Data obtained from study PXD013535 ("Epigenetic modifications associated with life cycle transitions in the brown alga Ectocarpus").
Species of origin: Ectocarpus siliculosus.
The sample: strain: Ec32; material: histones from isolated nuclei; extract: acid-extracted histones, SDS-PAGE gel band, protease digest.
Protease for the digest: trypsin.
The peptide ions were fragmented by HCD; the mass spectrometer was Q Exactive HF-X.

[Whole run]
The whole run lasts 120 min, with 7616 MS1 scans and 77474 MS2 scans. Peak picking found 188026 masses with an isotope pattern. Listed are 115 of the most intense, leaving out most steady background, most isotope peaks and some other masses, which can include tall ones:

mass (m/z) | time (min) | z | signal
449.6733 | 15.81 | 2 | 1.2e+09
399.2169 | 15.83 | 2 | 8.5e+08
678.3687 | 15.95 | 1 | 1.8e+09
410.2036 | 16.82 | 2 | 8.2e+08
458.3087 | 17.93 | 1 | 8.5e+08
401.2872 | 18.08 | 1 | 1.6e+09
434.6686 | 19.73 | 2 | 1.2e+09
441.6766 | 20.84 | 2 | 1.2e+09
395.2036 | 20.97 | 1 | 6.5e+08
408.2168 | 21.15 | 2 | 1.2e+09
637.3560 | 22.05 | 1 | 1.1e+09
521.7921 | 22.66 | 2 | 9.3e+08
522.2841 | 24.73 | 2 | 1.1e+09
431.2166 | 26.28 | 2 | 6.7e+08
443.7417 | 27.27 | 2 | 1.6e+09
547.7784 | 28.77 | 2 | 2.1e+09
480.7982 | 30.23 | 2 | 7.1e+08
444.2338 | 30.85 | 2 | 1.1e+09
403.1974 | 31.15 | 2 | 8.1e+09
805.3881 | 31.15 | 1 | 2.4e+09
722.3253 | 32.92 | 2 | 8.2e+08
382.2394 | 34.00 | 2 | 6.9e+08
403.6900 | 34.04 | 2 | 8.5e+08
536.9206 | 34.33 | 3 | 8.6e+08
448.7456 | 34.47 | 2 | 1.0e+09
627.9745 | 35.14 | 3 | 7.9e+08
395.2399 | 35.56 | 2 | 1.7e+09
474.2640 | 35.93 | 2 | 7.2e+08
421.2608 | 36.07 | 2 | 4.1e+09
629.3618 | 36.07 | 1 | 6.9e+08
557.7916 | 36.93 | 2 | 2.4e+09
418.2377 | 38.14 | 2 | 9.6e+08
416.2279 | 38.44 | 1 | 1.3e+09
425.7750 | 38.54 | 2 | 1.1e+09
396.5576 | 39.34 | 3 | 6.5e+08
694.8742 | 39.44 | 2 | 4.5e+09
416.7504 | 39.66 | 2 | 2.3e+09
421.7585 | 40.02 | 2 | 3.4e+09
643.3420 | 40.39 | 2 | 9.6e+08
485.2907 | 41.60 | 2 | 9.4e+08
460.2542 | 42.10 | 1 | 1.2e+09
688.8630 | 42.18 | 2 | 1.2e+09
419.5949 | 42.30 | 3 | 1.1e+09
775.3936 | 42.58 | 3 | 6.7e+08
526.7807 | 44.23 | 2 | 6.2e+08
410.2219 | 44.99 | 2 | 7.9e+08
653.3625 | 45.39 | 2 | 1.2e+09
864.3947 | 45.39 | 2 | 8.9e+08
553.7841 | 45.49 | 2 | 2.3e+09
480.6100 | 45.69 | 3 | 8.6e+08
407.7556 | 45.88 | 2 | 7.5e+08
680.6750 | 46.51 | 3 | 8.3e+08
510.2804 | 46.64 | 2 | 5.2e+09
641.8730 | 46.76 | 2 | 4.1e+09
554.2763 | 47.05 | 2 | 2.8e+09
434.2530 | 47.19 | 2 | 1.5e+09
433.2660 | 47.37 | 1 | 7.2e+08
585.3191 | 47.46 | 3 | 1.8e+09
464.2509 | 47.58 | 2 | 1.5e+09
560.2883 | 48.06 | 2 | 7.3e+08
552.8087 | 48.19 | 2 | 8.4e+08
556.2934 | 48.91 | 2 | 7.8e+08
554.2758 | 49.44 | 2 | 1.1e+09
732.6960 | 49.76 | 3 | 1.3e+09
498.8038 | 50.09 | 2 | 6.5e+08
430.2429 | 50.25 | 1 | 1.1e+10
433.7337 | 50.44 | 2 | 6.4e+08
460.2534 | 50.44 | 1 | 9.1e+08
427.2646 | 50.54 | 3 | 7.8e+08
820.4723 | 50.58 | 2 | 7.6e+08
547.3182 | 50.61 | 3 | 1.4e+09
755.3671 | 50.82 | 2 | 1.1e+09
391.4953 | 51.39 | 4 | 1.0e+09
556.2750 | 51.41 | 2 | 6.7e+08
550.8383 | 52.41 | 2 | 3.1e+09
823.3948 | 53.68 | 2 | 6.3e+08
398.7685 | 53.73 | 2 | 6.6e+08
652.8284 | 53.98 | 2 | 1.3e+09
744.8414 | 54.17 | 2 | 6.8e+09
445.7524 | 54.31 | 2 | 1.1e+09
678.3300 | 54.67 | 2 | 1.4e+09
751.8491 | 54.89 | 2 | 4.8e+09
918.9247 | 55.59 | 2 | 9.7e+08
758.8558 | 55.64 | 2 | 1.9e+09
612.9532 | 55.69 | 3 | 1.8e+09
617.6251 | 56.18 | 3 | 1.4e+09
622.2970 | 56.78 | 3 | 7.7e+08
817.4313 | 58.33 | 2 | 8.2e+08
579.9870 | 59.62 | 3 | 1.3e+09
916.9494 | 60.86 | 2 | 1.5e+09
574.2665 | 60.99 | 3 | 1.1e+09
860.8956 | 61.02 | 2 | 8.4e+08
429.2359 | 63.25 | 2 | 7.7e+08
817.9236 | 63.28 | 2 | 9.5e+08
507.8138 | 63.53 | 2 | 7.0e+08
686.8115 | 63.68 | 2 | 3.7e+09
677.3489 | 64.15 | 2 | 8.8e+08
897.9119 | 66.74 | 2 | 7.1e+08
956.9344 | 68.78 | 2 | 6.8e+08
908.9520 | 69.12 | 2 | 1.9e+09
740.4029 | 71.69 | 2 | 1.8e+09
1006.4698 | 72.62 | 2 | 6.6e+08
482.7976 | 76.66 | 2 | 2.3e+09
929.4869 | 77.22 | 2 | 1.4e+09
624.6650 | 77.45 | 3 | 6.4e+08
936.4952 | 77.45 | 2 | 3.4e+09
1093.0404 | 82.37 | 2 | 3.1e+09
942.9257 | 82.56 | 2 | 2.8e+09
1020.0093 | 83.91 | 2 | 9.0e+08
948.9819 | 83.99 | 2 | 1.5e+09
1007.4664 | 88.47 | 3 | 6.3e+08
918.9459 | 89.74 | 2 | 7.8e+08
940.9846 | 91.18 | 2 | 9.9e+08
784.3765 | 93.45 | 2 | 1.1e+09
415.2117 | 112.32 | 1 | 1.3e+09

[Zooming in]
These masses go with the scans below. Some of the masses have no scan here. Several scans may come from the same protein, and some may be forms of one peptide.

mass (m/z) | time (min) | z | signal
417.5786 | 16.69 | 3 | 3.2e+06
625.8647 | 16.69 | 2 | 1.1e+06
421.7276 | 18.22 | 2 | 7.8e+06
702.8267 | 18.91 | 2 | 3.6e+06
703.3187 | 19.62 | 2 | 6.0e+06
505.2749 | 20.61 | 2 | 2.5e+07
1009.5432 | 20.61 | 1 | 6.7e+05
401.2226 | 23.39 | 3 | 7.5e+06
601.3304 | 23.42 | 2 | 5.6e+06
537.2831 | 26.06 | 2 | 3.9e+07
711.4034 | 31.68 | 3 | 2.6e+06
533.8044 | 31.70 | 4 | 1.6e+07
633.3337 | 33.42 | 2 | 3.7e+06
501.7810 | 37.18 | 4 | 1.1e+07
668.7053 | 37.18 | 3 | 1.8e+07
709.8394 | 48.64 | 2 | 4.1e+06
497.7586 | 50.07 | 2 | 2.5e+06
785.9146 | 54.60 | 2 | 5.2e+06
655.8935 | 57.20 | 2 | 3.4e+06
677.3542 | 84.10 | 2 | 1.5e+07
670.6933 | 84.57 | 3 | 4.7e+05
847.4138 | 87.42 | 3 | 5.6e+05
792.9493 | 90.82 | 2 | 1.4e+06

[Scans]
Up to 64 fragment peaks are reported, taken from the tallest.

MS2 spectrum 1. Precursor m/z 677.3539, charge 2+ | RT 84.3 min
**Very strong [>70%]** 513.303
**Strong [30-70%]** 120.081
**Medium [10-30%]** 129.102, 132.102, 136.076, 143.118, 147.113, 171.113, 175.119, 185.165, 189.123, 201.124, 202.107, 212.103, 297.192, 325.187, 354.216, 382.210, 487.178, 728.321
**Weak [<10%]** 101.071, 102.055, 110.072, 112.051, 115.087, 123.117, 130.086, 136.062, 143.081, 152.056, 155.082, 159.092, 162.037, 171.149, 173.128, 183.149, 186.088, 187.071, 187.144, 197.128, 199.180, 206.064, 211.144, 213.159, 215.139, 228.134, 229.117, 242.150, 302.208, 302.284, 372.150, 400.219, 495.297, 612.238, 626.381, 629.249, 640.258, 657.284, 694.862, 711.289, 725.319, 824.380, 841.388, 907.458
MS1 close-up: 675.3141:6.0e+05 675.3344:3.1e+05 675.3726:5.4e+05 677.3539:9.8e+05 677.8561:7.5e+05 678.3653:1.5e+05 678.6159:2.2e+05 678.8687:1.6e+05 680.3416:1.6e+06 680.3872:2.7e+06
Likeliest peptide: AAVDDANAIPGGLGL [99%]
From: Uncharacterized protein (Esi_0159_0041, D7FLE5)
Annotated peaks: y6 (513.303) | y2 (189.123) | internal IPGG (325.187) | internal PGG (212.103) | b8 (728.321) | internal PGGLG (382.210) | y2-H2O (171.113) | y1 (132.102) | b8-NH3 (711.289) | b7 (657.284) | internal GGL (228.134) | b3 (242.150) | internal DANA (372.150) | b2 (143.081) | y7 (626.381) | b7-NH3 (640.258) | b9-NH3 (824.380) | a2 (115.087) | y3 (302.208)

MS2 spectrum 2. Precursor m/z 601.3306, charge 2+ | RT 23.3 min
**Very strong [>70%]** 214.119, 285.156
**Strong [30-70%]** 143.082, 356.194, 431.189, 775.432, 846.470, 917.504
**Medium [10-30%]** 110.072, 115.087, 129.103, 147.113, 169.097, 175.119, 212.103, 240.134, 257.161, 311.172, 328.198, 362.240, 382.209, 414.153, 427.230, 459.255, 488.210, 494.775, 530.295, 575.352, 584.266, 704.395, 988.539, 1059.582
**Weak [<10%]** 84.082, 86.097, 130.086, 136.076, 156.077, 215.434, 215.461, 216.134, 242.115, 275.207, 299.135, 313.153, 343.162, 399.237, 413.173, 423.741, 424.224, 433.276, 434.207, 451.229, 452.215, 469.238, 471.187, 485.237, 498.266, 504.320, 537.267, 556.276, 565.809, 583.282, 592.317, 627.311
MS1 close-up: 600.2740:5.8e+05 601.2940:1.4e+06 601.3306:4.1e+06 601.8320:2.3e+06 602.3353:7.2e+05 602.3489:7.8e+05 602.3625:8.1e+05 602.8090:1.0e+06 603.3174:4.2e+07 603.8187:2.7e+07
Likeliest peptide: AAAAAAAEAAASKK [99%]
From: Uncharacterized protein (Esi_0159_0041, D7FLE5)
Annotated peaks: b3 (214.119) | b4 (285.156) | y9 (846.470) | b2 (143.082) | y8 (775.432) | y10 (917.504) | b5 (356.194) | y12++ (530.295) | a2 (115.087) | y7 (704.395) | a4 (257.161) | y1-H2O (129.103) | y11 (988.539) | b6 (427.230) | y11++ (494.775) | a5 (328.198) | y1 (147.113) | y6 (575.352) | y12 (1059.582) | y10++ (459.255) | y3 (362.240) | y4 (433.276) | K-NH3 immonium (84.082) | y5 (504.320) | y2 (275.207) | y9++ (423.741) | y13++ (565.809) | a6 (399.237) | y1-NH3 (130.086) | b8 (627.311) | internal AAAE (343.162) | internal SK (216.134) | b7 (498.266)

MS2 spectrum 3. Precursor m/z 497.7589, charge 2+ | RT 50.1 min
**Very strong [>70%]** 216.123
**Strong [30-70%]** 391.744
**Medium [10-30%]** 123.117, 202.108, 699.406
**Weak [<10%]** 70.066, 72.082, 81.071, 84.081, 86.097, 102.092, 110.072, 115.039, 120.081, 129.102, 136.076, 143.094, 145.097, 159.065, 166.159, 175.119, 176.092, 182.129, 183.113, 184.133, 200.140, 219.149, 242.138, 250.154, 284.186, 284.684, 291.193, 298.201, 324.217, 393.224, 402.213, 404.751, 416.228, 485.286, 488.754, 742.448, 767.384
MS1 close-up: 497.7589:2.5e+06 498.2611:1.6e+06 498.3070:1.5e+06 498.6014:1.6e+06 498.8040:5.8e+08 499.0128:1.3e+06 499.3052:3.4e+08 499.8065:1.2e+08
Likeliest peptide: QVSTWFAR [90%]
From: Arrestin-like N-terminal domain-containing protein (Esi_0309_0039, D7FWP5)
Annotated peaks: F immonium (120.081) | V immonium (72.082) | y1 (175.119) | a2 (200.140) | y6 (767.384) | precursor-H2O++ (488.754) | y3 (393.224)

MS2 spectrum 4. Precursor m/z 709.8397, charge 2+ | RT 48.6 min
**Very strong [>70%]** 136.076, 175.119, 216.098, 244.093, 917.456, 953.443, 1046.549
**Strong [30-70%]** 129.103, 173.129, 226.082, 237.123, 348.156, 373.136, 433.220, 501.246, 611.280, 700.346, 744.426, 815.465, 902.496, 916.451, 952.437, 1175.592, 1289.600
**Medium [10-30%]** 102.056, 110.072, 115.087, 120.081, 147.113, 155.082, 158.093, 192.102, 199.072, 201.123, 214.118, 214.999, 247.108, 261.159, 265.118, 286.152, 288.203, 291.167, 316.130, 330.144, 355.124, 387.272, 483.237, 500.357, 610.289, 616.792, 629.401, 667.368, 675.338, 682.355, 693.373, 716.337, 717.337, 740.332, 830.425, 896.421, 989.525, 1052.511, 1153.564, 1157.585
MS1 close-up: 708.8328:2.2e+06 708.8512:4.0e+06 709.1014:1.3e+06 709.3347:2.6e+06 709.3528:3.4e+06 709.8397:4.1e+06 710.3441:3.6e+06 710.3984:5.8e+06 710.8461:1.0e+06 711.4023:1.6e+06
Likeliest peptide: NEEGSSADELVLR [99%]
From: Arrestin-like N-terminal domain-containing protein (Esi_0309_0039, D7FWP5)
Annotated peaks: y10 (1046.549) | y1 (175.119) | b2 (244.093) | a2 (216.098) | y11 (1175.592) | y8 (902.496) | b3 (373.136) | b2-H2O (226.082) | y6 (744.426) | y7 (815.465) | y9 (989.525) | E immonium (102.056) | y2 (288.203) | y5 (629.401) | y4 (500.357) | y1-NH3 (158.093) | b3-H2O (355.124) | y3 (387.272) | y11-H2O (1157.585)

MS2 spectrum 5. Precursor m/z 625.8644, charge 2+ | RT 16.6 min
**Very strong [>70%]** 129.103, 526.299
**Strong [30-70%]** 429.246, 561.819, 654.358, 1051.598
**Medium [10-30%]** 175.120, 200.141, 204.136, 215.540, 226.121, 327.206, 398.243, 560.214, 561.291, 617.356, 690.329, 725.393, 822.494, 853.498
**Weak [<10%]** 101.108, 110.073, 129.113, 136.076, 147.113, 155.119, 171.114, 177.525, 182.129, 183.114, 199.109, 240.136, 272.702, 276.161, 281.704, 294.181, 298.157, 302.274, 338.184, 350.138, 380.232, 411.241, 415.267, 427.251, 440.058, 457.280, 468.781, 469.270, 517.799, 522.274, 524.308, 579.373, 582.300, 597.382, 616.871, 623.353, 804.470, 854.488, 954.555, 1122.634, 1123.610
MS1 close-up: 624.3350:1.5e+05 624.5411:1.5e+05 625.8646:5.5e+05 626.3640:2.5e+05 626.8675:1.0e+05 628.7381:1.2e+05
Likeliest peptide: KAPTKAPQPQGK [99%]
From: Uncharacterized protein (Esi_0159_0041, D7FLE5)
Annotated peaks: y10++ (526.299) | y1-H2O (129.103) | y4 (429.246) | y6 (654.358) | y10 (1051.598) | y11++ (561.819) | y7 (725.393) | b2 (200.141) | y2 (204.136) | internal PTK (327.206) | y8 (853.498) | b8 (822.494) | precursor-NH3++ (617.356) | internal PQ (226.121) | b4 (398.243) | y8++ (427.251) | internal PT (199.109) | y1 (147.113) | b4-H2O (380.232) | y10-NH3++ (517.799) | precursor-H2O++ (616.871) | b6-H2O (579.373) | internal PTKAPQ (623.353) | y9 (954.555) | b2-H2O (182.129) | y11 (1122.634) | b10++ (524.308) | b6 (597.382) | internal PT-CO (171.114) | y4-H2O (411.241) | b2-NH3 (183.114) | b8-H2O (804.470) | y9-NH3++ (469.270) | a1 (101.108)

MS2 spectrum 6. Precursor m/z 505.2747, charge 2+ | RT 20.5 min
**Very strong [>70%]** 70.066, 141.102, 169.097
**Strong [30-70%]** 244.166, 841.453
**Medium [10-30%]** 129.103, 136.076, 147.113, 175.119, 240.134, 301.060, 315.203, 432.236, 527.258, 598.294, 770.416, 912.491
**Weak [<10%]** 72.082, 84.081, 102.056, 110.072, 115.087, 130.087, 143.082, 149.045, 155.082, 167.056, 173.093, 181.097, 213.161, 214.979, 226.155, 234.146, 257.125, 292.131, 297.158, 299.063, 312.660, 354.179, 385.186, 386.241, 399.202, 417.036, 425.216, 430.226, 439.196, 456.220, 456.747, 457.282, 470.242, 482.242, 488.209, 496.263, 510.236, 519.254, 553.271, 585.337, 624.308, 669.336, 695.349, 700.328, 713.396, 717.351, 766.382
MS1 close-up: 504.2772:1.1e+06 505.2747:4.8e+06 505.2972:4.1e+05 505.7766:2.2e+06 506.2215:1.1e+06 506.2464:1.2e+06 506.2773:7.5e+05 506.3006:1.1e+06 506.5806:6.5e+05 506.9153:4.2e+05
Likeliest peptide: PAAGGAQAAAPK [99%]
From: Uncharacterized protein (Esi_0159_0041, D7FLE5)
Annotated peaks: b2 (169.097) | P immonium (70.066) | a2 (141.102) | y2 (244.166) | y10 (841.453) | b3 (240.134) | y11 (912.491) | y9 (770.416) | y1-H2O (129.103) | y1 (147.113) | y3 (315.203) | y2-H2O (226.155) | K-NH3 immonium (84.081) | b8 (624.308) | y8 (713.396) | y4 (386.241) | b4 (297.158) | internal GAQ (257.125) | y5 (457.282) | b7 (553.271) | b9 (695.349) | b10 (766.382) | internal AA-CO (115.087) | y6 (585.337) | y11++ (456.747) | internal AA (143.082) | b6 (425.216) | y1-NH3 (130.087) | b5 (354.179)

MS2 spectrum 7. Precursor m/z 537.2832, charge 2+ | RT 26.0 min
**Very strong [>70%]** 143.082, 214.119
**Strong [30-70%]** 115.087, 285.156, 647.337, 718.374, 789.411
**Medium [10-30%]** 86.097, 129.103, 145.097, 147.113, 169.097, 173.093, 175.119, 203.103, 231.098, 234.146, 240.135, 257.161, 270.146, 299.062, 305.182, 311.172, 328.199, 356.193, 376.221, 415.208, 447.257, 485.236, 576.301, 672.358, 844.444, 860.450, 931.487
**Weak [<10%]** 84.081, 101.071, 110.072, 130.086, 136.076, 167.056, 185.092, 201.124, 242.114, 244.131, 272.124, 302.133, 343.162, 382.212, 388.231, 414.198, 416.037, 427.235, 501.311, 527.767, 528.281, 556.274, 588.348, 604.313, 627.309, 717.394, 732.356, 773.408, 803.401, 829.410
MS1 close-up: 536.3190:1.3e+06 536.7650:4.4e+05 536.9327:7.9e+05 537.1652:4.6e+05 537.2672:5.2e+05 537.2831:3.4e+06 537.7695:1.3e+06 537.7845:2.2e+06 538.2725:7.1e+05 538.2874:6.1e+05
Compared with scan 2, this peptide measures about 128.09 Da lighter. Shared peaks include that scan's b2, b3, b4, b5, b6, b8 and y1. Moved by the same mass: scan 2's y3 to 234.146 (y2 here), y4 to 305.182 (y3 here), y5 to 376.221 (y4 here), y6 to 447.257 (y5 here), y7 to 576.301 (y6 here).
Likeliest peptide: AAAAAAAEAAASK [99%]
From: Uncharacterized protein (Esi_0159_0041, D7FLE5)
Annotated peaks: b3 (214.119) | b2 (143.082) | b4 (285.156) | y9 (789.411) | y8 (718.374) | a2 (115.087) | y7 (647.337) | b5 (356.193) | a4 (257.161) | y10 (860.450) | y1-H2O (129.103) | y6 (576.301) | y3 (305.182) | y1 (147.113) | y5 (447.257) | a5 (328.199) | y11 (931.487) | y2 (234.146) | y4 (376.221) | internal AAAE (343.162) | b6 (427.235) | b8 (627.309) | precursor-H2O++ (528.281) | K-NH3 immonium (84.081) | internal AAE (272.124) | y1-NH3 (130.086)

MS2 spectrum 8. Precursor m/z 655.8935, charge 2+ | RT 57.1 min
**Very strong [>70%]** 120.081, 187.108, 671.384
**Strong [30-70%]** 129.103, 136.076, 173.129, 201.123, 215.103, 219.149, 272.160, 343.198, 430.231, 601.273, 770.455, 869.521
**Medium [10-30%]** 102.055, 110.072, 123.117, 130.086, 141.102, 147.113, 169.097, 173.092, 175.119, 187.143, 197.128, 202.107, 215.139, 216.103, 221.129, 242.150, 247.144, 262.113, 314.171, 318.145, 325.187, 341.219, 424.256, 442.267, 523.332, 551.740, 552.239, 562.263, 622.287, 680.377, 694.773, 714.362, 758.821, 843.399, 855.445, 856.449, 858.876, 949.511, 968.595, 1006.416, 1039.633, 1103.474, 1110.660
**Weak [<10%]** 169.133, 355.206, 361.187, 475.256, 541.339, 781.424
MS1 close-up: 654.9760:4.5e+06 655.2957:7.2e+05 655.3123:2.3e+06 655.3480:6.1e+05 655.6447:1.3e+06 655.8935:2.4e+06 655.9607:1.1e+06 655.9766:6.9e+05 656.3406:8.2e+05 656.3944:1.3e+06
Likeliest peptide: TVAAVVVPGTQLR [99%]
From: Arrestin-like N-terminal domain-containing protein (Esi_0309_0039, D7FWP5)
Annotated peaks: y6 (671.384) | y8 (869.521) | a2 (173.129) | b2 (201.123) | y7 (770.455) | b4 (343.198) | b3 (272.160) | y9 (968.595) | b5 (442.267) | y1 (175.119) | b5-H2O (424.256) | y11 (1110.660) | b4-H2O (325.187) | internal VAAV (341.219) | internal VAA (242.150) | y10 (1039.633) | b6 (541.339)

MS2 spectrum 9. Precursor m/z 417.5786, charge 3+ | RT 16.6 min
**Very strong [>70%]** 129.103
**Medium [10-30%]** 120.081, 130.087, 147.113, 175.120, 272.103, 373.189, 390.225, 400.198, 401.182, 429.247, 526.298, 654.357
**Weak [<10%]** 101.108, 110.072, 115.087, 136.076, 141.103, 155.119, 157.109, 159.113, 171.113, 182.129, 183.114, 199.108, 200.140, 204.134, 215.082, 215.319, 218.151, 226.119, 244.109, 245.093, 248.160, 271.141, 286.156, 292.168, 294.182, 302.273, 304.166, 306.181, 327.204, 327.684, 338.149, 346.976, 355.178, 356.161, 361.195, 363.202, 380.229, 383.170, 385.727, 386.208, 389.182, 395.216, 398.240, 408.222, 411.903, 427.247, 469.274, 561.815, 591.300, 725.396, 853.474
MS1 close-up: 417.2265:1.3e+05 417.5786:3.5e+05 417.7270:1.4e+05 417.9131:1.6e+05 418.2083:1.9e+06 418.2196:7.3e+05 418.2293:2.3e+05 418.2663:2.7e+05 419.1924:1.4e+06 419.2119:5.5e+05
Same neutral mass as scan 5, at another charge and at about the same time. Recurring here: that scan's y1, y2, y4, y6, y7, y8++, y10++ and y11++.
Likeliest peptide: KAPTKAPQPQGK [99%]
From: Uncharacterized protein (Esi_0159_0041, D7FLE5)
Annotated peaks: y1-H2O (129.103) | y1 (147.113) | y4 (429.247) | y1-NH3 (130.087) | y10++ (526.298) | y6 (654.357) | b4 (398.240) | y6++ (327.684) | y11++ (561.815) | y7 (725.396) | b2 (200.140) | precursor-NH3+++ (411.903) | internal PTK (327.204) | y2 (204.134) | b2-NH3 (183.114) | a1 (101.108) | b4-H2O (380.229) | y8++ (427.247) | y8 (853.474) | y7++ (363.202) | b2-H2O (182.129)

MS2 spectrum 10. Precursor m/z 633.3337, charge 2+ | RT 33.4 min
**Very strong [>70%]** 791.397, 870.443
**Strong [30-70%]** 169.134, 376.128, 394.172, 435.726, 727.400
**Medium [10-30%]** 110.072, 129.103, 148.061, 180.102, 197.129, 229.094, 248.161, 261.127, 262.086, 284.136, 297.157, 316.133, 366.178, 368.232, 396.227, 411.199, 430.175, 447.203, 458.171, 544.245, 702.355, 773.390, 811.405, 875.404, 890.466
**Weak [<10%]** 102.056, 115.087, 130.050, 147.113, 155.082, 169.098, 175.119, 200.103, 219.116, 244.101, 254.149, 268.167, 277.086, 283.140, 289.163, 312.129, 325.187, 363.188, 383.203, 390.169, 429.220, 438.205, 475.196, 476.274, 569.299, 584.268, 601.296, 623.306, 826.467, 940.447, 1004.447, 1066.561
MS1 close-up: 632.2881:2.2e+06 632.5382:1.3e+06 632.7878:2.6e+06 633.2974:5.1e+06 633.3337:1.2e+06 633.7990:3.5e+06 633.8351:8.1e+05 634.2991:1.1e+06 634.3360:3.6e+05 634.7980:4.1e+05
Likeliest peptide: AGAPVPAGAAAAGER [99%]
From: Aquarius intron-binding protein similar to aquarius (Aqr, D7FMQ9)
Annotated peaks: y10 (870.443) | y10++ (435.726) | b4 (297.157) | a5 (368.232) | y9 (773.390) | b5 (396.227) | y8 (702.355) | E immonium (102.056) | y1 (175.119) | y13++ (569.299) | b3 (200.103) | y12 (1066.561)
Probable second peptide in the scan: GGNM[+15.9949]VPAM[+15.9949]IDTK [z=2] - y1 (147.113) | b3 (229.094) | y2 (248.161) | y3 (363.188) | b4 (376.128) | b5 (475.196) | y4 (476.274) | y5 (623.306) | y7 (791.397) | y8 (890.466)

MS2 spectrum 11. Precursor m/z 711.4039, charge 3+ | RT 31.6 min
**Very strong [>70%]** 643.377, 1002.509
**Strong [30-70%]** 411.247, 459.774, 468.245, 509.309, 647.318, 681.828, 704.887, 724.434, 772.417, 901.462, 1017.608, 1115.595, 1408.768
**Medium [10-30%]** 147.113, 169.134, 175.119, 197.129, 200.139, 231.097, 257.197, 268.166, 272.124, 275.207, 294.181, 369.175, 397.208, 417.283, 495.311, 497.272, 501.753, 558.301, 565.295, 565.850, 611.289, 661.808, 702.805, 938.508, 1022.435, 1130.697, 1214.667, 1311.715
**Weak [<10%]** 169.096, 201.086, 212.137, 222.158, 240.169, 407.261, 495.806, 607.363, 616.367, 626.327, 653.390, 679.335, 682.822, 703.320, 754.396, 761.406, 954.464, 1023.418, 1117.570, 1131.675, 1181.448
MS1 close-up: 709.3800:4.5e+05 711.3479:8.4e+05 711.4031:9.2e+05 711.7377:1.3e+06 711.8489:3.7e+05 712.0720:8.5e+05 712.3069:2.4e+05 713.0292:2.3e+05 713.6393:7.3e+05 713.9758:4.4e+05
Likeliest peptide: KKPVAEAPPVITEEPEAAKK [99%]
From: Uncharacterized protein (Esi_0159_0041, D7FLE5)
Annotated peaks: y9 (1002.509) | y6 (643.377) | y13++ (704.887) | b10 (1017.608) | y10 (1115.595) | y8 (901.462) | b7 (724.434) | b9++ (459.774) | internal PVAEA (468.245) | b8++ (411.247) | b10++ (509.309) | y7 (772.417) | y13 (1408.768) | b2 (257.197) | internal PV (197.129) | internal PV-CO (169.134) | y12 (1311.715) | y18++ (938.508) | b11 (1130.697) | b11++ (565.850) | y9++ (501.753) | internal PVAE (397.208) | internal TE (231.097) | internal AEA (272.124) | internal PVA (268.166) | internal PPV (294.181) | y4 (417.283) | y10++ (558.301) | y1 (147.113) | y11 (1214.667) | internal PEAAK (497.272) | y2 (275.207) | internal AK (200.139) | internal PVAEAP (565.295) | internal AEAP (369.175) | b12-H2O++ (607.363) | internal AE (201.086) | b2-NH3 (240.169) | internal AP (169.096)

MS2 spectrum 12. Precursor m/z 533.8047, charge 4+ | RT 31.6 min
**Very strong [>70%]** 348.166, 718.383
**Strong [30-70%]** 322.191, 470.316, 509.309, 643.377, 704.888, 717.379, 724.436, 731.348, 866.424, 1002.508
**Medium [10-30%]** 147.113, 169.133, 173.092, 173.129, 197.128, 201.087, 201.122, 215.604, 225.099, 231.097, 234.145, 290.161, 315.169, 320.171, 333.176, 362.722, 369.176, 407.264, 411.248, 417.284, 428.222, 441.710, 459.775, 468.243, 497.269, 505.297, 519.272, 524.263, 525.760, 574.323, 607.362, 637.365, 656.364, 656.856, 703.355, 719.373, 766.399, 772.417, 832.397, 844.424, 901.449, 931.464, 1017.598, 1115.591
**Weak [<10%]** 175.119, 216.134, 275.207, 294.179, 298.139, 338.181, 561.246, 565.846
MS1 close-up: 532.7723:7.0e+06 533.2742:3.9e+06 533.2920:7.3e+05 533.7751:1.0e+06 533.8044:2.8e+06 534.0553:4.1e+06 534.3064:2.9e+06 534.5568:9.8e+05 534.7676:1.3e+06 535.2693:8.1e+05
Same neutral mass as scan 11, at another charge and at about the same time. Shared peaks include that scan's y2, y4, y6, y7, y8, y9, y10 and y13++.
Likeliest peptide: KKPVAEAPPVITEEPEAAKK [99%]
From: Uncharacterized protein (Esi_0159_0041, D7FLE5)
Annotated peaks: y6 (643.377) | y13++ (704.888) | y6++ (322.191) | y9 (1002.508) | b7 (724.436) | b10++ (509.309) | y1 (147.113) | y8 (901.449) | b8++ (411.248) | b9++ (459.775) | y12++ (656.364) | y10 (1115.591) | y4 (417.284) | y7 (772.417) | b7++ (362.722) | internal PEAAK (497.269) | internal PPVI (407.264) | b12-H2O++ (607.362) | internal AEAP (369.176) | internal PVAEA (468.243) | b10 (1017.598) | internal PPV (294.179) | y2 (275.207) | b11++ (565.846) | internal EAP (298.139)

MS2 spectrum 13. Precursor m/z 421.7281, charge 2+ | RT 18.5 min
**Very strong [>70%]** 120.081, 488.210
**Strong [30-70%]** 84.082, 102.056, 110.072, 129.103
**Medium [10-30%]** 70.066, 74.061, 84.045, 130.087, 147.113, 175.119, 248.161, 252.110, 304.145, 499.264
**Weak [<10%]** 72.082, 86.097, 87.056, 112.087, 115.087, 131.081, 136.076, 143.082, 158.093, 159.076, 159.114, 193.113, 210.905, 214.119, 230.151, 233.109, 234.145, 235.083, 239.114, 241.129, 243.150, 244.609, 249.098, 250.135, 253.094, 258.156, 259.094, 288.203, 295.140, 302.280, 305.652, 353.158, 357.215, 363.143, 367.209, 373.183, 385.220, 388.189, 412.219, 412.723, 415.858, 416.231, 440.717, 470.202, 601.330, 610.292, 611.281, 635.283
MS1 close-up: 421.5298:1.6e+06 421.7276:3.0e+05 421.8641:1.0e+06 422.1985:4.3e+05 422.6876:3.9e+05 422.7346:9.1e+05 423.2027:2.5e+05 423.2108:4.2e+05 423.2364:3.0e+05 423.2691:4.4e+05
Likeliest peptide: not identified
A peptide near this m/z would explain some peaks: TRDDFENHTK [z=3] - y1 (147.113) | y2 (248.161) | b2 (258.156) | b3 (373.183) | y3 (385.220) | b4 (488.210) | y4 (499.264) | b5 (635.283)

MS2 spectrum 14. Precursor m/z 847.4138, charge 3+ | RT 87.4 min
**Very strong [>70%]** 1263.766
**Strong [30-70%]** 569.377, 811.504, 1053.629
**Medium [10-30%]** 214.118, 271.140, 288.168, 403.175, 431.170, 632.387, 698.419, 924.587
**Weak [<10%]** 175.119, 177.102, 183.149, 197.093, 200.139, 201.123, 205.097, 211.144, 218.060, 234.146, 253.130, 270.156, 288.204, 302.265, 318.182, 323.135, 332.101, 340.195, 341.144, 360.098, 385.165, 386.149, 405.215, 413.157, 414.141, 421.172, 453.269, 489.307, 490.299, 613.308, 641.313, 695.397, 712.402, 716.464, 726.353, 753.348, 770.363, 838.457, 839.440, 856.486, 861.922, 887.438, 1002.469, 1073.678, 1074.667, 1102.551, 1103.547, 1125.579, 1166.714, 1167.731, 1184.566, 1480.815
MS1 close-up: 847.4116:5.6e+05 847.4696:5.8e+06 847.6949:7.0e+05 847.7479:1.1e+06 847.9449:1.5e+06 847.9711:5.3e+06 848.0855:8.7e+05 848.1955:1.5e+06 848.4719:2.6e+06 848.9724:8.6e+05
Likeliest peptide: NLPDQVTEGVDFGDTLLDIDHAR [60%]
From: Aquarius intron-binding protein similar to aquarius (Aqr, D7FMQ9), if the peptide is right
Annotated peaks: y7 (839.440) | y1 (175.119) | a2 (200.139) | y6 (726.353) | y11++ (613.308)
Probable second peptide in the scan: VNGC[+57.0215]PIELLEPAILR [z=2] - b2 (214.118) | b3 (271.140) | y2 (288.204) | b4 (431.170) | y5 (569.377) | y6 (698.419) | y7 (811.504) | y8 (924.587) | y9 (1053.629) | y10 (1166.714) | y11 (1263.766) | y13 (1480.815)

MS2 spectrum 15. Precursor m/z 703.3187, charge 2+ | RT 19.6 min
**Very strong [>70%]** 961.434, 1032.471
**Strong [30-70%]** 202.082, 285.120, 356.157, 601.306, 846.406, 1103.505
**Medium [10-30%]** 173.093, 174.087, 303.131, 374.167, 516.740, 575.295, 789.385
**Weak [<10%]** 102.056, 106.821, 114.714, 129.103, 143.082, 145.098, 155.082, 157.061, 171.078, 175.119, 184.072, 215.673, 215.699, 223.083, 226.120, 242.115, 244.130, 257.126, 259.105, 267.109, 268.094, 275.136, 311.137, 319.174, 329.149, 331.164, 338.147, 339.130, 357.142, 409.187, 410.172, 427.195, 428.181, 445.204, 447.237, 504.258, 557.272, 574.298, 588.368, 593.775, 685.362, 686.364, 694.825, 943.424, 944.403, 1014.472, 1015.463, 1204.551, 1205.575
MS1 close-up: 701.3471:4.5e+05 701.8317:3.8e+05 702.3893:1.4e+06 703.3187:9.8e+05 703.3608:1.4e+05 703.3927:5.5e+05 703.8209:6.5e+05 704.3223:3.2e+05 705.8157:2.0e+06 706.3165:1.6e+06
Likeliest peptide: NSTAAN[+0.9840]GSTPGGAGSR [99%]
From: Uncharacterized protein (Esi_0159_0041, D7FLE5)
Annotated peaks: y11 (961.434) | y12 (1032.471) | y7 (601.306) | b3-H2O (285.120) | b4-H2O (356.157) | b2 (202.082) | y10 (846.406) | y13 (1103.505) | y9 (789.385) | internal TA (173.093) | a2 (174.087) | b3 (303.131) | y12++ (516.740) | b4 (374.167) | y1 (175.119) | y14 (1204.551) | b5 (445.204) | y14-H2O++ (593.775) | y11-H2O (943.424) | b4-NH3 (357.142) | b5-H2O (427.195) | y11-NH3 (944.403) | internal TAA (244.130) | internal TA-CO (145.098) | y3 (319.174) | b2-H2O (184.072) | internal AA (143.082) | internal TAA-H2O (226.120) | b5-NH3 (428.181) | a3 (275.136) | internal PG (155.082) | y6 (504.258) | internal STAA (331.164)

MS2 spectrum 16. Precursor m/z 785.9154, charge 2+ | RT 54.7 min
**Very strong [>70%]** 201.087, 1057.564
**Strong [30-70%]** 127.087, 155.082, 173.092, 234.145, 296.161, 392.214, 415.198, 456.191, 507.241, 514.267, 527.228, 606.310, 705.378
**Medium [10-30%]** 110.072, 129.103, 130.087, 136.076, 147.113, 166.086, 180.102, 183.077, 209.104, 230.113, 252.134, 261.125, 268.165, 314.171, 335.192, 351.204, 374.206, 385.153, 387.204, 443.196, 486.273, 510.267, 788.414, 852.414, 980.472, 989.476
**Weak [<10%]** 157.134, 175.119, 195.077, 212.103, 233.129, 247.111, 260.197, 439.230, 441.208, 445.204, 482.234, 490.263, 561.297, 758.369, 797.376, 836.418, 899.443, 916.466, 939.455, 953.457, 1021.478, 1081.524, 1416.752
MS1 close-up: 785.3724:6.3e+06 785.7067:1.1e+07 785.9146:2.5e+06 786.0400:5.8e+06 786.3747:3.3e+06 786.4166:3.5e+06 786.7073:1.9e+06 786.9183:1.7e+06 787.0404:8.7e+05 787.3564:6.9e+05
Likeliest peptide: GPPYVPGGITAATGGAGK [90%]
From: Aquarius intron-binding protein similar to aquarius (Aqr, D7FMQ9)
Annotated peaks: y13 (1057.564) | b5 (514.267) | b2 (155.082) | b4 (415.198) | a2 (127.087) | a5 (486.273) | y1-H2O (129.103) | a4 (387.204) | y1 (147.113) | Y immonium (136.076) | internal ATG (230.113) | b3 (252.134) | y1-NH3 (130.087) | y16 (1416.752) | y6 (490.263) | y7 (561.297) | internal PGG (212.103)
Probable second peptide in the scan: EALM[+15.9949]TTVHAMTATQM[+15.9949]VVDGTSK [z=3] - b2 (201.087) | y2 (234.145) | b3 (314.171) | y3 (335.192) | y4 (392.214) | y5 (507.241) | y6 (606.310) | y7 (705.378) | y8 (852.414) | y9 (980.472) | y10 (1081.524)

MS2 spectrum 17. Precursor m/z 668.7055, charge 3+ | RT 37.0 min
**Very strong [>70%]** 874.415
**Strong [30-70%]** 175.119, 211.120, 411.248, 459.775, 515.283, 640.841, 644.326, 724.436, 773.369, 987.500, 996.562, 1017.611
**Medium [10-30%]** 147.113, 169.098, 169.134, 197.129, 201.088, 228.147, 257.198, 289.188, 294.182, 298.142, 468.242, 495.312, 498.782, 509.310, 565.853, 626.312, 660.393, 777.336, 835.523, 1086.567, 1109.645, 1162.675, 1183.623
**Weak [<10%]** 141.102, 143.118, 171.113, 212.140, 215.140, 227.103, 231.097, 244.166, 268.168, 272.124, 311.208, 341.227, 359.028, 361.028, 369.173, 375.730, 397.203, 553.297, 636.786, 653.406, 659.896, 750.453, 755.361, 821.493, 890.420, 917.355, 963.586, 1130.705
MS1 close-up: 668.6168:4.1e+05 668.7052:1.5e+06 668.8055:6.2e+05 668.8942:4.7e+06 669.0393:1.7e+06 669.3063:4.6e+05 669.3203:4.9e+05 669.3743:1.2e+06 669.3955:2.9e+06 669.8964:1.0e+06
Compared with scan 12, this peptide measures about 128.10 Da lighter. Shared peaks include scan 12's b7, b8++, b9++, b10, b10++, b11++ and y1. Moved by the same mass: scan 12's y4 to 289.188 (y3 here), y6 to 515.283 (y5 here), y7 to 644.326 (y6 here), y8 to 773.369 (y7 here), y9 to 874.415 (y8 here).
Likeliest peptide: KKPVAEAPPVITEEPEAAK [99%]
From: Uncharacterized protein (Esi_0159_0041, D7FLE5)
Annotated peaks: y8 (874.415) | y5 (515.283) | y12++ (640.841) | y9 (987.500) | b7 (724.436) | b10 (1017.611) | y7 (773.369) | b8++ (411.248) | b9++ (459.775) | y6 (644.326) | y11 (1183.623) | b10++ (509.310) | internal PV (197.129) | internal PV-CO (169.134) | y1 (147.113) | y6-H2O (626.312) | internal AE (201.088) | internal AP (169.098) | y3 (289.188) | y10 (1086.567) | internal EAP (298.142) | b2 (257.198) | b11++ (565.853) | internal PPV (294.182) | internal VA (171.113) | internal TE (231.097) | internal VA-CO (143.118) | b11 (1130.705) | internal AEA (272.124) | internal IT (215.140) | internal AP-CO (141.102) | y7-H2O (755.361) | internal PVA (268.168) | b8 (821.493) | internal EP (227.103)

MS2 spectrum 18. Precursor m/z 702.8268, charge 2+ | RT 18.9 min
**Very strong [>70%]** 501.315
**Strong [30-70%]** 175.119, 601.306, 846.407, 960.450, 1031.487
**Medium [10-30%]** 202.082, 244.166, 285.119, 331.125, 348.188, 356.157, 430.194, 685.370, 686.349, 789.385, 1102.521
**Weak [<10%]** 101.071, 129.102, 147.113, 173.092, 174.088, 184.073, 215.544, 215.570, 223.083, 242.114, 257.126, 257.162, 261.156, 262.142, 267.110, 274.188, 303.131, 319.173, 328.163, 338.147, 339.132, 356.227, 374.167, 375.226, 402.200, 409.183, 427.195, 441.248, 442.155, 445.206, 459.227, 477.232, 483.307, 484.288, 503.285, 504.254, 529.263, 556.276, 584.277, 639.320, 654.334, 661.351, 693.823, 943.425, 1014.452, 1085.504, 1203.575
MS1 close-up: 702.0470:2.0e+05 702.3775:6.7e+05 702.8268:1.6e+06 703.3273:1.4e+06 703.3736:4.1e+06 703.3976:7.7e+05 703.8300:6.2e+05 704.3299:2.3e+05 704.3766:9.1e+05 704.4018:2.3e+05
Against scan 15, the neutral mass is about 0.98 Da lighter. Recurring here: scan 15's b4, b5, y1, y3, y6, y7, y9 and y10. Shifted by that mass: scan 15's y11 to 960.450, y12 to 1031.487, y13 to 1102.521, y14 to 1203.575.
Likeliest peptide: NSTAANGSTPGGAGSR [99%]
From: Uncharacterized protein (Esi_0159_0041, D7FLE5)
Annotated peaks: y7 (601.306) | y11 (960.450) | y1 (175.119) | y10 (846.407) | y12 (1031.487) | b3-H2O (285.119) | b2 (202.082) | b4-H2O (356.157) | y13 (1102.521) | y9 (789.385) | b3 (303.131) | y12-NH3 (1014.452) | a2 (174.088) | b4 (374.167) | b5 (445.206) | internal TA (173.092) | precursor-H2O++ (693.823) | internal AAN (257.126) | y3 (319.173) | y13-NH3 (1085.504) | y14 (1203.575) | b5-H2O (427.195) | y11-NH3 (943.425) | y6 (504.254) | y7-NH3 (584.277) | b2-H2O (184.073)

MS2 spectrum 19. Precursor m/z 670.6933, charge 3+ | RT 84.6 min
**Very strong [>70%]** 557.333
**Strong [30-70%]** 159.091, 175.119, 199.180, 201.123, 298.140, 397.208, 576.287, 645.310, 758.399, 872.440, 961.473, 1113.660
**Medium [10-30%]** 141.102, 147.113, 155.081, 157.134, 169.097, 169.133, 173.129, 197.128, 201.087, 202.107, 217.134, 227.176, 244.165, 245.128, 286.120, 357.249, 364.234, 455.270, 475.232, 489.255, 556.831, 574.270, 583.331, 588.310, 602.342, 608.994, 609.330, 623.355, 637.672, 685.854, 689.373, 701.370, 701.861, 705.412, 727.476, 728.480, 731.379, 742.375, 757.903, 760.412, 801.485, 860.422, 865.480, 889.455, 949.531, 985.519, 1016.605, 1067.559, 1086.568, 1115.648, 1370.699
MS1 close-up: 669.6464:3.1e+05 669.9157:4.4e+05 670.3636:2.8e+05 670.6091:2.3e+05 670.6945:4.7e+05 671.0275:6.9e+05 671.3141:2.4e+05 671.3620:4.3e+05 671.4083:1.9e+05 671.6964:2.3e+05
Likeliest peptide: VPAEVLSEVTLNLAHFDR [99%]
From: Aquarius intron-binding protein similar to aquarius (Aqr, D7FMQ9)
Annotated peaks: y1 (175.119) | y7 (872.440) | y6 (758.399) | internal PAE (298.140) | b4 (397.208) | y5 (645.310) | y4 (574.270) | y9 (1086.568) | b2 (197.128) | a2 (169.133) | y17+++ (637.672) | y8 (985.519) | y13++ (757.903)

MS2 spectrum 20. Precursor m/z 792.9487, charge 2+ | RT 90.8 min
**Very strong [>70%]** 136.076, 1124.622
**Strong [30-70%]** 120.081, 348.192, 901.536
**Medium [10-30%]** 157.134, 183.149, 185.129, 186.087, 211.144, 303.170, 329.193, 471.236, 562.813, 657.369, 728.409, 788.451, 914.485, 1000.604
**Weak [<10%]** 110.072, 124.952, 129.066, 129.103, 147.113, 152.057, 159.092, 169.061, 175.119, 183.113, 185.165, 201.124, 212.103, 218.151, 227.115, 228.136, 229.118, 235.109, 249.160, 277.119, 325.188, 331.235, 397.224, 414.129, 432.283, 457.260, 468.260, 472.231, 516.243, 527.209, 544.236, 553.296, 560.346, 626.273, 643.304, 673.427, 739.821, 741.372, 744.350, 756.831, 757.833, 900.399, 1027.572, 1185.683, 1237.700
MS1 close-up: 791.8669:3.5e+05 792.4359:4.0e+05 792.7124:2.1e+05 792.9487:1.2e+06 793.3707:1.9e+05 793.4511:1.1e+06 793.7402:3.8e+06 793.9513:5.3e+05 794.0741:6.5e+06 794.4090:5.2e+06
Likeliest peptide: LAYLPLWASLQPGR [99%]
From: Aquarius intron-binding protein similar to aquarius (Aqr, D7FMQ9)
Annotated peaks: y10 (1124.622) | Y immonium (136.076) | b3 (348.192) | b2 (185.129) | y8 (914.485) | y7 (728.409) | y3 (329.193) | internal LP (211.144) | y6 (657.369) | internal LP-CO (183.149) | a2 (157.134) | y10++ (562.813) | y1 (175.119) | internal AY (235.109) | y9 (1027.572) | W immonium (159.092) | internal SL (201.124) | internal PLW (397.224) | internal PLWA (468.260) | y11 (1237.700) | internal SL-H2O (183.113)

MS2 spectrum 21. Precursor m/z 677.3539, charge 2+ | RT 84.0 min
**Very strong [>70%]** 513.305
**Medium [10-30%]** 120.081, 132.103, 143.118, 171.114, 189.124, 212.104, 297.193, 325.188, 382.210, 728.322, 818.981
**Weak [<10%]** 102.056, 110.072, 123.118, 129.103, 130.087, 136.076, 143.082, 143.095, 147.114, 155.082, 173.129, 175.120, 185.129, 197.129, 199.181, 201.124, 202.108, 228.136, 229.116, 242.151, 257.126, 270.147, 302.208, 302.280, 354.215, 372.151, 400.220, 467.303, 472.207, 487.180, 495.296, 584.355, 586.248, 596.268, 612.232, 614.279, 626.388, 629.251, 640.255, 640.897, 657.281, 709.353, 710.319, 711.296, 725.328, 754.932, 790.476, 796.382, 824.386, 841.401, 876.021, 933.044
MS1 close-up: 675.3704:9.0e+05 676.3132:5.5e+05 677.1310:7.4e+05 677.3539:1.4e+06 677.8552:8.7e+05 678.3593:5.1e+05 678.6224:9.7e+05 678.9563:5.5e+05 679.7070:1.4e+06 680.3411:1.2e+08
Same precursor as scan 1 and at about the same time. Recurring here: scan 1's b3, b7, b8, y1, y2, y3, y6 and y7.
Likeliest peptide: AAVDDANAIPGGLGL [99%]
From: Uncharacterized protein (Esi_0159_0041, D7FLE5)
Annotated peaks: y6 (513.305) | y2 (189.124) | internal IPGG (325.188) | internal PGG (212.104) | b8 (728.322) | internal PGGLG (382.210) | y1 (132.103) | y2-H2O (171.114) | b8-NH3 (711.296) | b9 (841.401) | b7-NH3 (640.255) | internal GGL (228.136) | internal DANA (372.151) | b7 (657.281) | y7 (626.388) | internal ANA (257.126) | b2 (143.082) | b3 (242.151) | b8-H2O (710.319) | b5 (472.207) | b9-NH3 (824.386) | y3 (302.208)

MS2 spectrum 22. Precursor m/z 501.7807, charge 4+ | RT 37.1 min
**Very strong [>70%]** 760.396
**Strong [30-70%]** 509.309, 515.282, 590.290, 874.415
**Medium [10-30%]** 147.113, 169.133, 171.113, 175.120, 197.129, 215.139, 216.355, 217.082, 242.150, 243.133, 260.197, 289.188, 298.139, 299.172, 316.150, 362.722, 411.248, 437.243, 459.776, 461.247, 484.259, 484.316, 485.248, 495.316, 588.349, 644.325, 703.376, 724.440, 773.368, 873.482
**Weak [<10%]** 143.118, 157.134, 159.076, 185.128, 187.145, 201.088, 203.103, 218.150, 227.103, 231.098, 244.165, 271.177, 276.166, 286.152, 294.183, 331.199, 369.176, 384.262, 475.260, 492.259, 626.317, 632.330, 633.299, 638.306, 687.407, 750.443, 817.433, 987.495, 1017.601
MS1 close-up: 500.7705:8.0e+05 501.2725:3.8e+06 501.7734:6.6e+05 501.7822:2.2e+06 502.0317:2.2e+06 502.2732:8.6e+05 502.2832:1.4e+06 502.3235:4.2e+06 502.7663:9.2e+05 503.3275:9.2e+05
Same neutral mass as scan 17, in a different charge state and at about the same time. Recurring here: scan 17's b10++, y1, y3, y5, y6, y7, y8 and y9.
Likeliest peptide: KKPVAEAPPVITEEPEAAK [99%]
From: Uncharacterized protein (Esi_0159_0041, D7FLE5)
Annotated peaks: y5 (515.282) | y8 (874.415) | b10++ (509.309) | b8++ (411.248) | b9++ (459.776) | y1 (147.113) | b7+++ (242.150) | y7 (773.368) | b7++ (362.722) | y9-H2O++ (485.248) | y6 (644.325) | y3 (289.188) | internal EAP (298.139) | b7 (724.440) | y6-H2O (626.317) | internal PPV (294.183) | y12-NH3++ (632.330) | b10 (1017.601) | internal AEAP (369.176) | y3-H2O (271.177) | y9 (987.495) | y2 (218.150)
Probable second peptide in the scan: GALGLENATR [z=2] - y1 (175.120) | y2 (276.166) | b4 (299.172) | y4 (461.247) | y5 (590.290) | y6 (703.376) | y7 (760.396) | y8 (873.482)

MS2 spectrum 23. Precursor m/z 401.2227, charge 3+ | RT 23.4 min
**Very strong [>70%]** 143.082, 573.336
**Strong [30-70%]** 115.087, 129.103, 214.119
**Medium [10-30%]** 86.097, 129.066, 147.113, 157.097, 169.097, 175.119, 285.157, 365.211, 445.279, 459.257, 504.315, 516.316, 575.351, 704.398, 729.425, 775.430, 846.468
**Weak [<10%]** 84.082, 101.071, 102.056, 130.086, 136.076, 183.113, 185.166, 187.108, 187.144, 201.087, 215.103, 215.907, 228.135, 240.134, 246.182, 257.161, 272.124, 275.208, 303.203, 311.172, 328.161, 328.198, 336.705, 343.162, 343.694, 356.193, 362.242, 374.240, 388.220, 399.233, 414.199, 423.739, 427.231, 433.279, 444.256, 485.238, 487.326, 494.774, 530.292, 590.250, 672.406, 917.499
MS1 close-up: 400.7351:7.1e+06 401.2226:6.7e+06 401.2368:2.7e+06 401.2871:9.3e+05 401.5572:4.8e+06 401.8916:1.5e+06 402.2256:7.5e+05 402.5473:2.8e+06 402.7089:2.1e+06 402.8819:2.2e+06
The same neutral mass as scan 2, in a different charge state and at about the same time. The peaks in common include scan 2's y7, y8, y9, y9++, y10, y10++, y11++ and y12++.
Likeliest peptide: AAAAAAAEAAASKK [99%]
From: Uncharacterized protein (Esi_0159_0041, D7FLE5)
Annotated peaks: b2 (143.082) | a2 (115.087) | b3 (214.119) | y1-H2O (129.103) | y6 (575.351) | y8 (775.430) | y1 (147.113) | b4 (285.157) | y7 (704.398) | y9 (846.468) | y5 (504.315) | y10++ (459.257) | b6 (427.231) | b5 (356.193) | y4 (433.279) | y9++ (423.739) | K-NH3 immonium (84.082) | a4 (257.161) | y1-NH3 (130.086) | y11++ (494.774) | a6 (399.233) | y3 (362.242) | y8++ (388.220) | y10 (917.499) | a5 (328.198) | E immonium (102.056) | internal AAAE (343.162) | y12++ (530.292) | internal AAE (272.124) | internal AE (201.087) | y7-H2O++ (343.694) | y2 (275.208)
Probable second peptide in the scan: AGVGAAAGVK [z=2] - b2 (129.066) | b3 (228.135) | y2 (246.182) | y3 (303.203) | y4 (374.240) | y5 (445.279) | y6 (516.316) | y7 (573.336) | y8 (672.406) | y9 (729.425)

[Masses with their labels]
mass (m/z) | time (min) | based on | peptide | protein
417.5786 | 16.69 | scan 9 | KAPTKAPQPQGK | Uncharacterized protein (D7FLE5)
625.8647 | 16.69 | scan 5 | KAPTKAPQPQGK | Uncharacterized protein (D7FLE5)
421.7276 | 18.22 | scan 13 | no label | -
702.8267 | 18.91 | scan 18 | NSTAANGSTPGGAGSR | Uncharacterized protein (D7FLE5)
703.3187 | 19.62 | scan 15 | NSTAAN[+0.9840]GSTPGGAGSR | Uncharacterized protein (D7FLE5)
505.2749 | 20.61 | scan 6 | PAAGGAQAAAPK | Uncharacterized protein (D7FLE5)
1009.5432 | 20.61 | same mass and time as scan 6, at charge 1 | PAAGGAQAAAPK | Uncharacterized protein (D7FLE5)
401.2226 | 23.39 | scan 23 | AAAAAAAEAAASKK | Uncharacterized protein (D7FLE5)
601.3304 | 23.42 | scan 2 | AAAAAAAEAAASKK | Uncharacterized protein (D7FLE5)
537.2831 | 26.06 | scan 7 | AAAAAAAEAAASK | Uncharacterized protein (D7FLE5)
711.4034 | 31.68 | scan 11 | KKPVAEAPPVITEEPEAAKK | Uncharacterized protein (D7FLE5)
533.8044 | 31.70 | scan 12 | KKPVAEAPPVITEEPEAAKK | Uncharacterized protein (D7FLE5)
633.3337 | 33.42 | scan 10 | AGAPVPAGAAAAGER | Aqr
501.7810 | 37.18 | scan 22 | KKPVAEAPPVITEEPEAAK | Uncharacterized protein (D7FLE5)
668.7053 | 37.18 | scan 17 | KKPVAEAPPVITEEPEAAK | Uncharacterized protein (D7FLE5)
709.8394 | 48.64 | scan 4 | NEEGSSADELVLR | Arrestin-like N-terminal domain-containing protein (D7FWP5)
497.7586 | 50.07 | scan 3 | QVSTWFAR | Arrestin-like N-terminal domain-containing protein (D7FWP5)
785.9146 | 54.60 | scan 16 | GPPYVPGGITAATGGAGK | Aqr
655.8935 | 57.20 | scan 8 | TVAAVVVPGTQLR | Arrestin-like N-terminal domain-containing protein (D7FWP5)
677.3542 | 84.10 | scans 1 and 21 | AAVDDANAIPGGLGL | Uncharacterized protein (D7FLE5)
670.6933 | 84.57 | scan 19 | VPAEVLSEVTLNLAHFDR | Aqr
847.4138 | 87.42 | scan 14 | NLPDQVTEGVDFGDTLLDIDHAR (uncertain) | Aqr, if the peptide is right
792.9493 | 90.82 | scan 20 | LAYLPLWASLQPGR | Aqr

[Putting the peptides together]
- Scans 1, 2, 5, 6, 7, 9, 11, 12, 15, 17, 18, 21, 22 and 23: 8 peptides of Uncharacterized protein (Esi_0159_0041, D7FLE5). These scans cover residues 142-153, 157-168, 173-192, 206-219, 224-239 and 291-305 of its 305 residues.
- Scans 3, 4 and 8: 3 peptides of Arrestin-like N-terminal domain-containing protein (Esi_0309_0039, D7FWP5). These scans cover residues 32-44, 228-235 and 244-256 of its 393 residues.
- Scans 10, 16, 19 and 20: 4 peptides of Aquarius intron-binding protein similar to aquarius (Aqr, D7FMQ9). These scans cover residues 265-282, 298-312, 686-699 and 1095-1112 of its 2087 residues. Scan 14 may belong here too.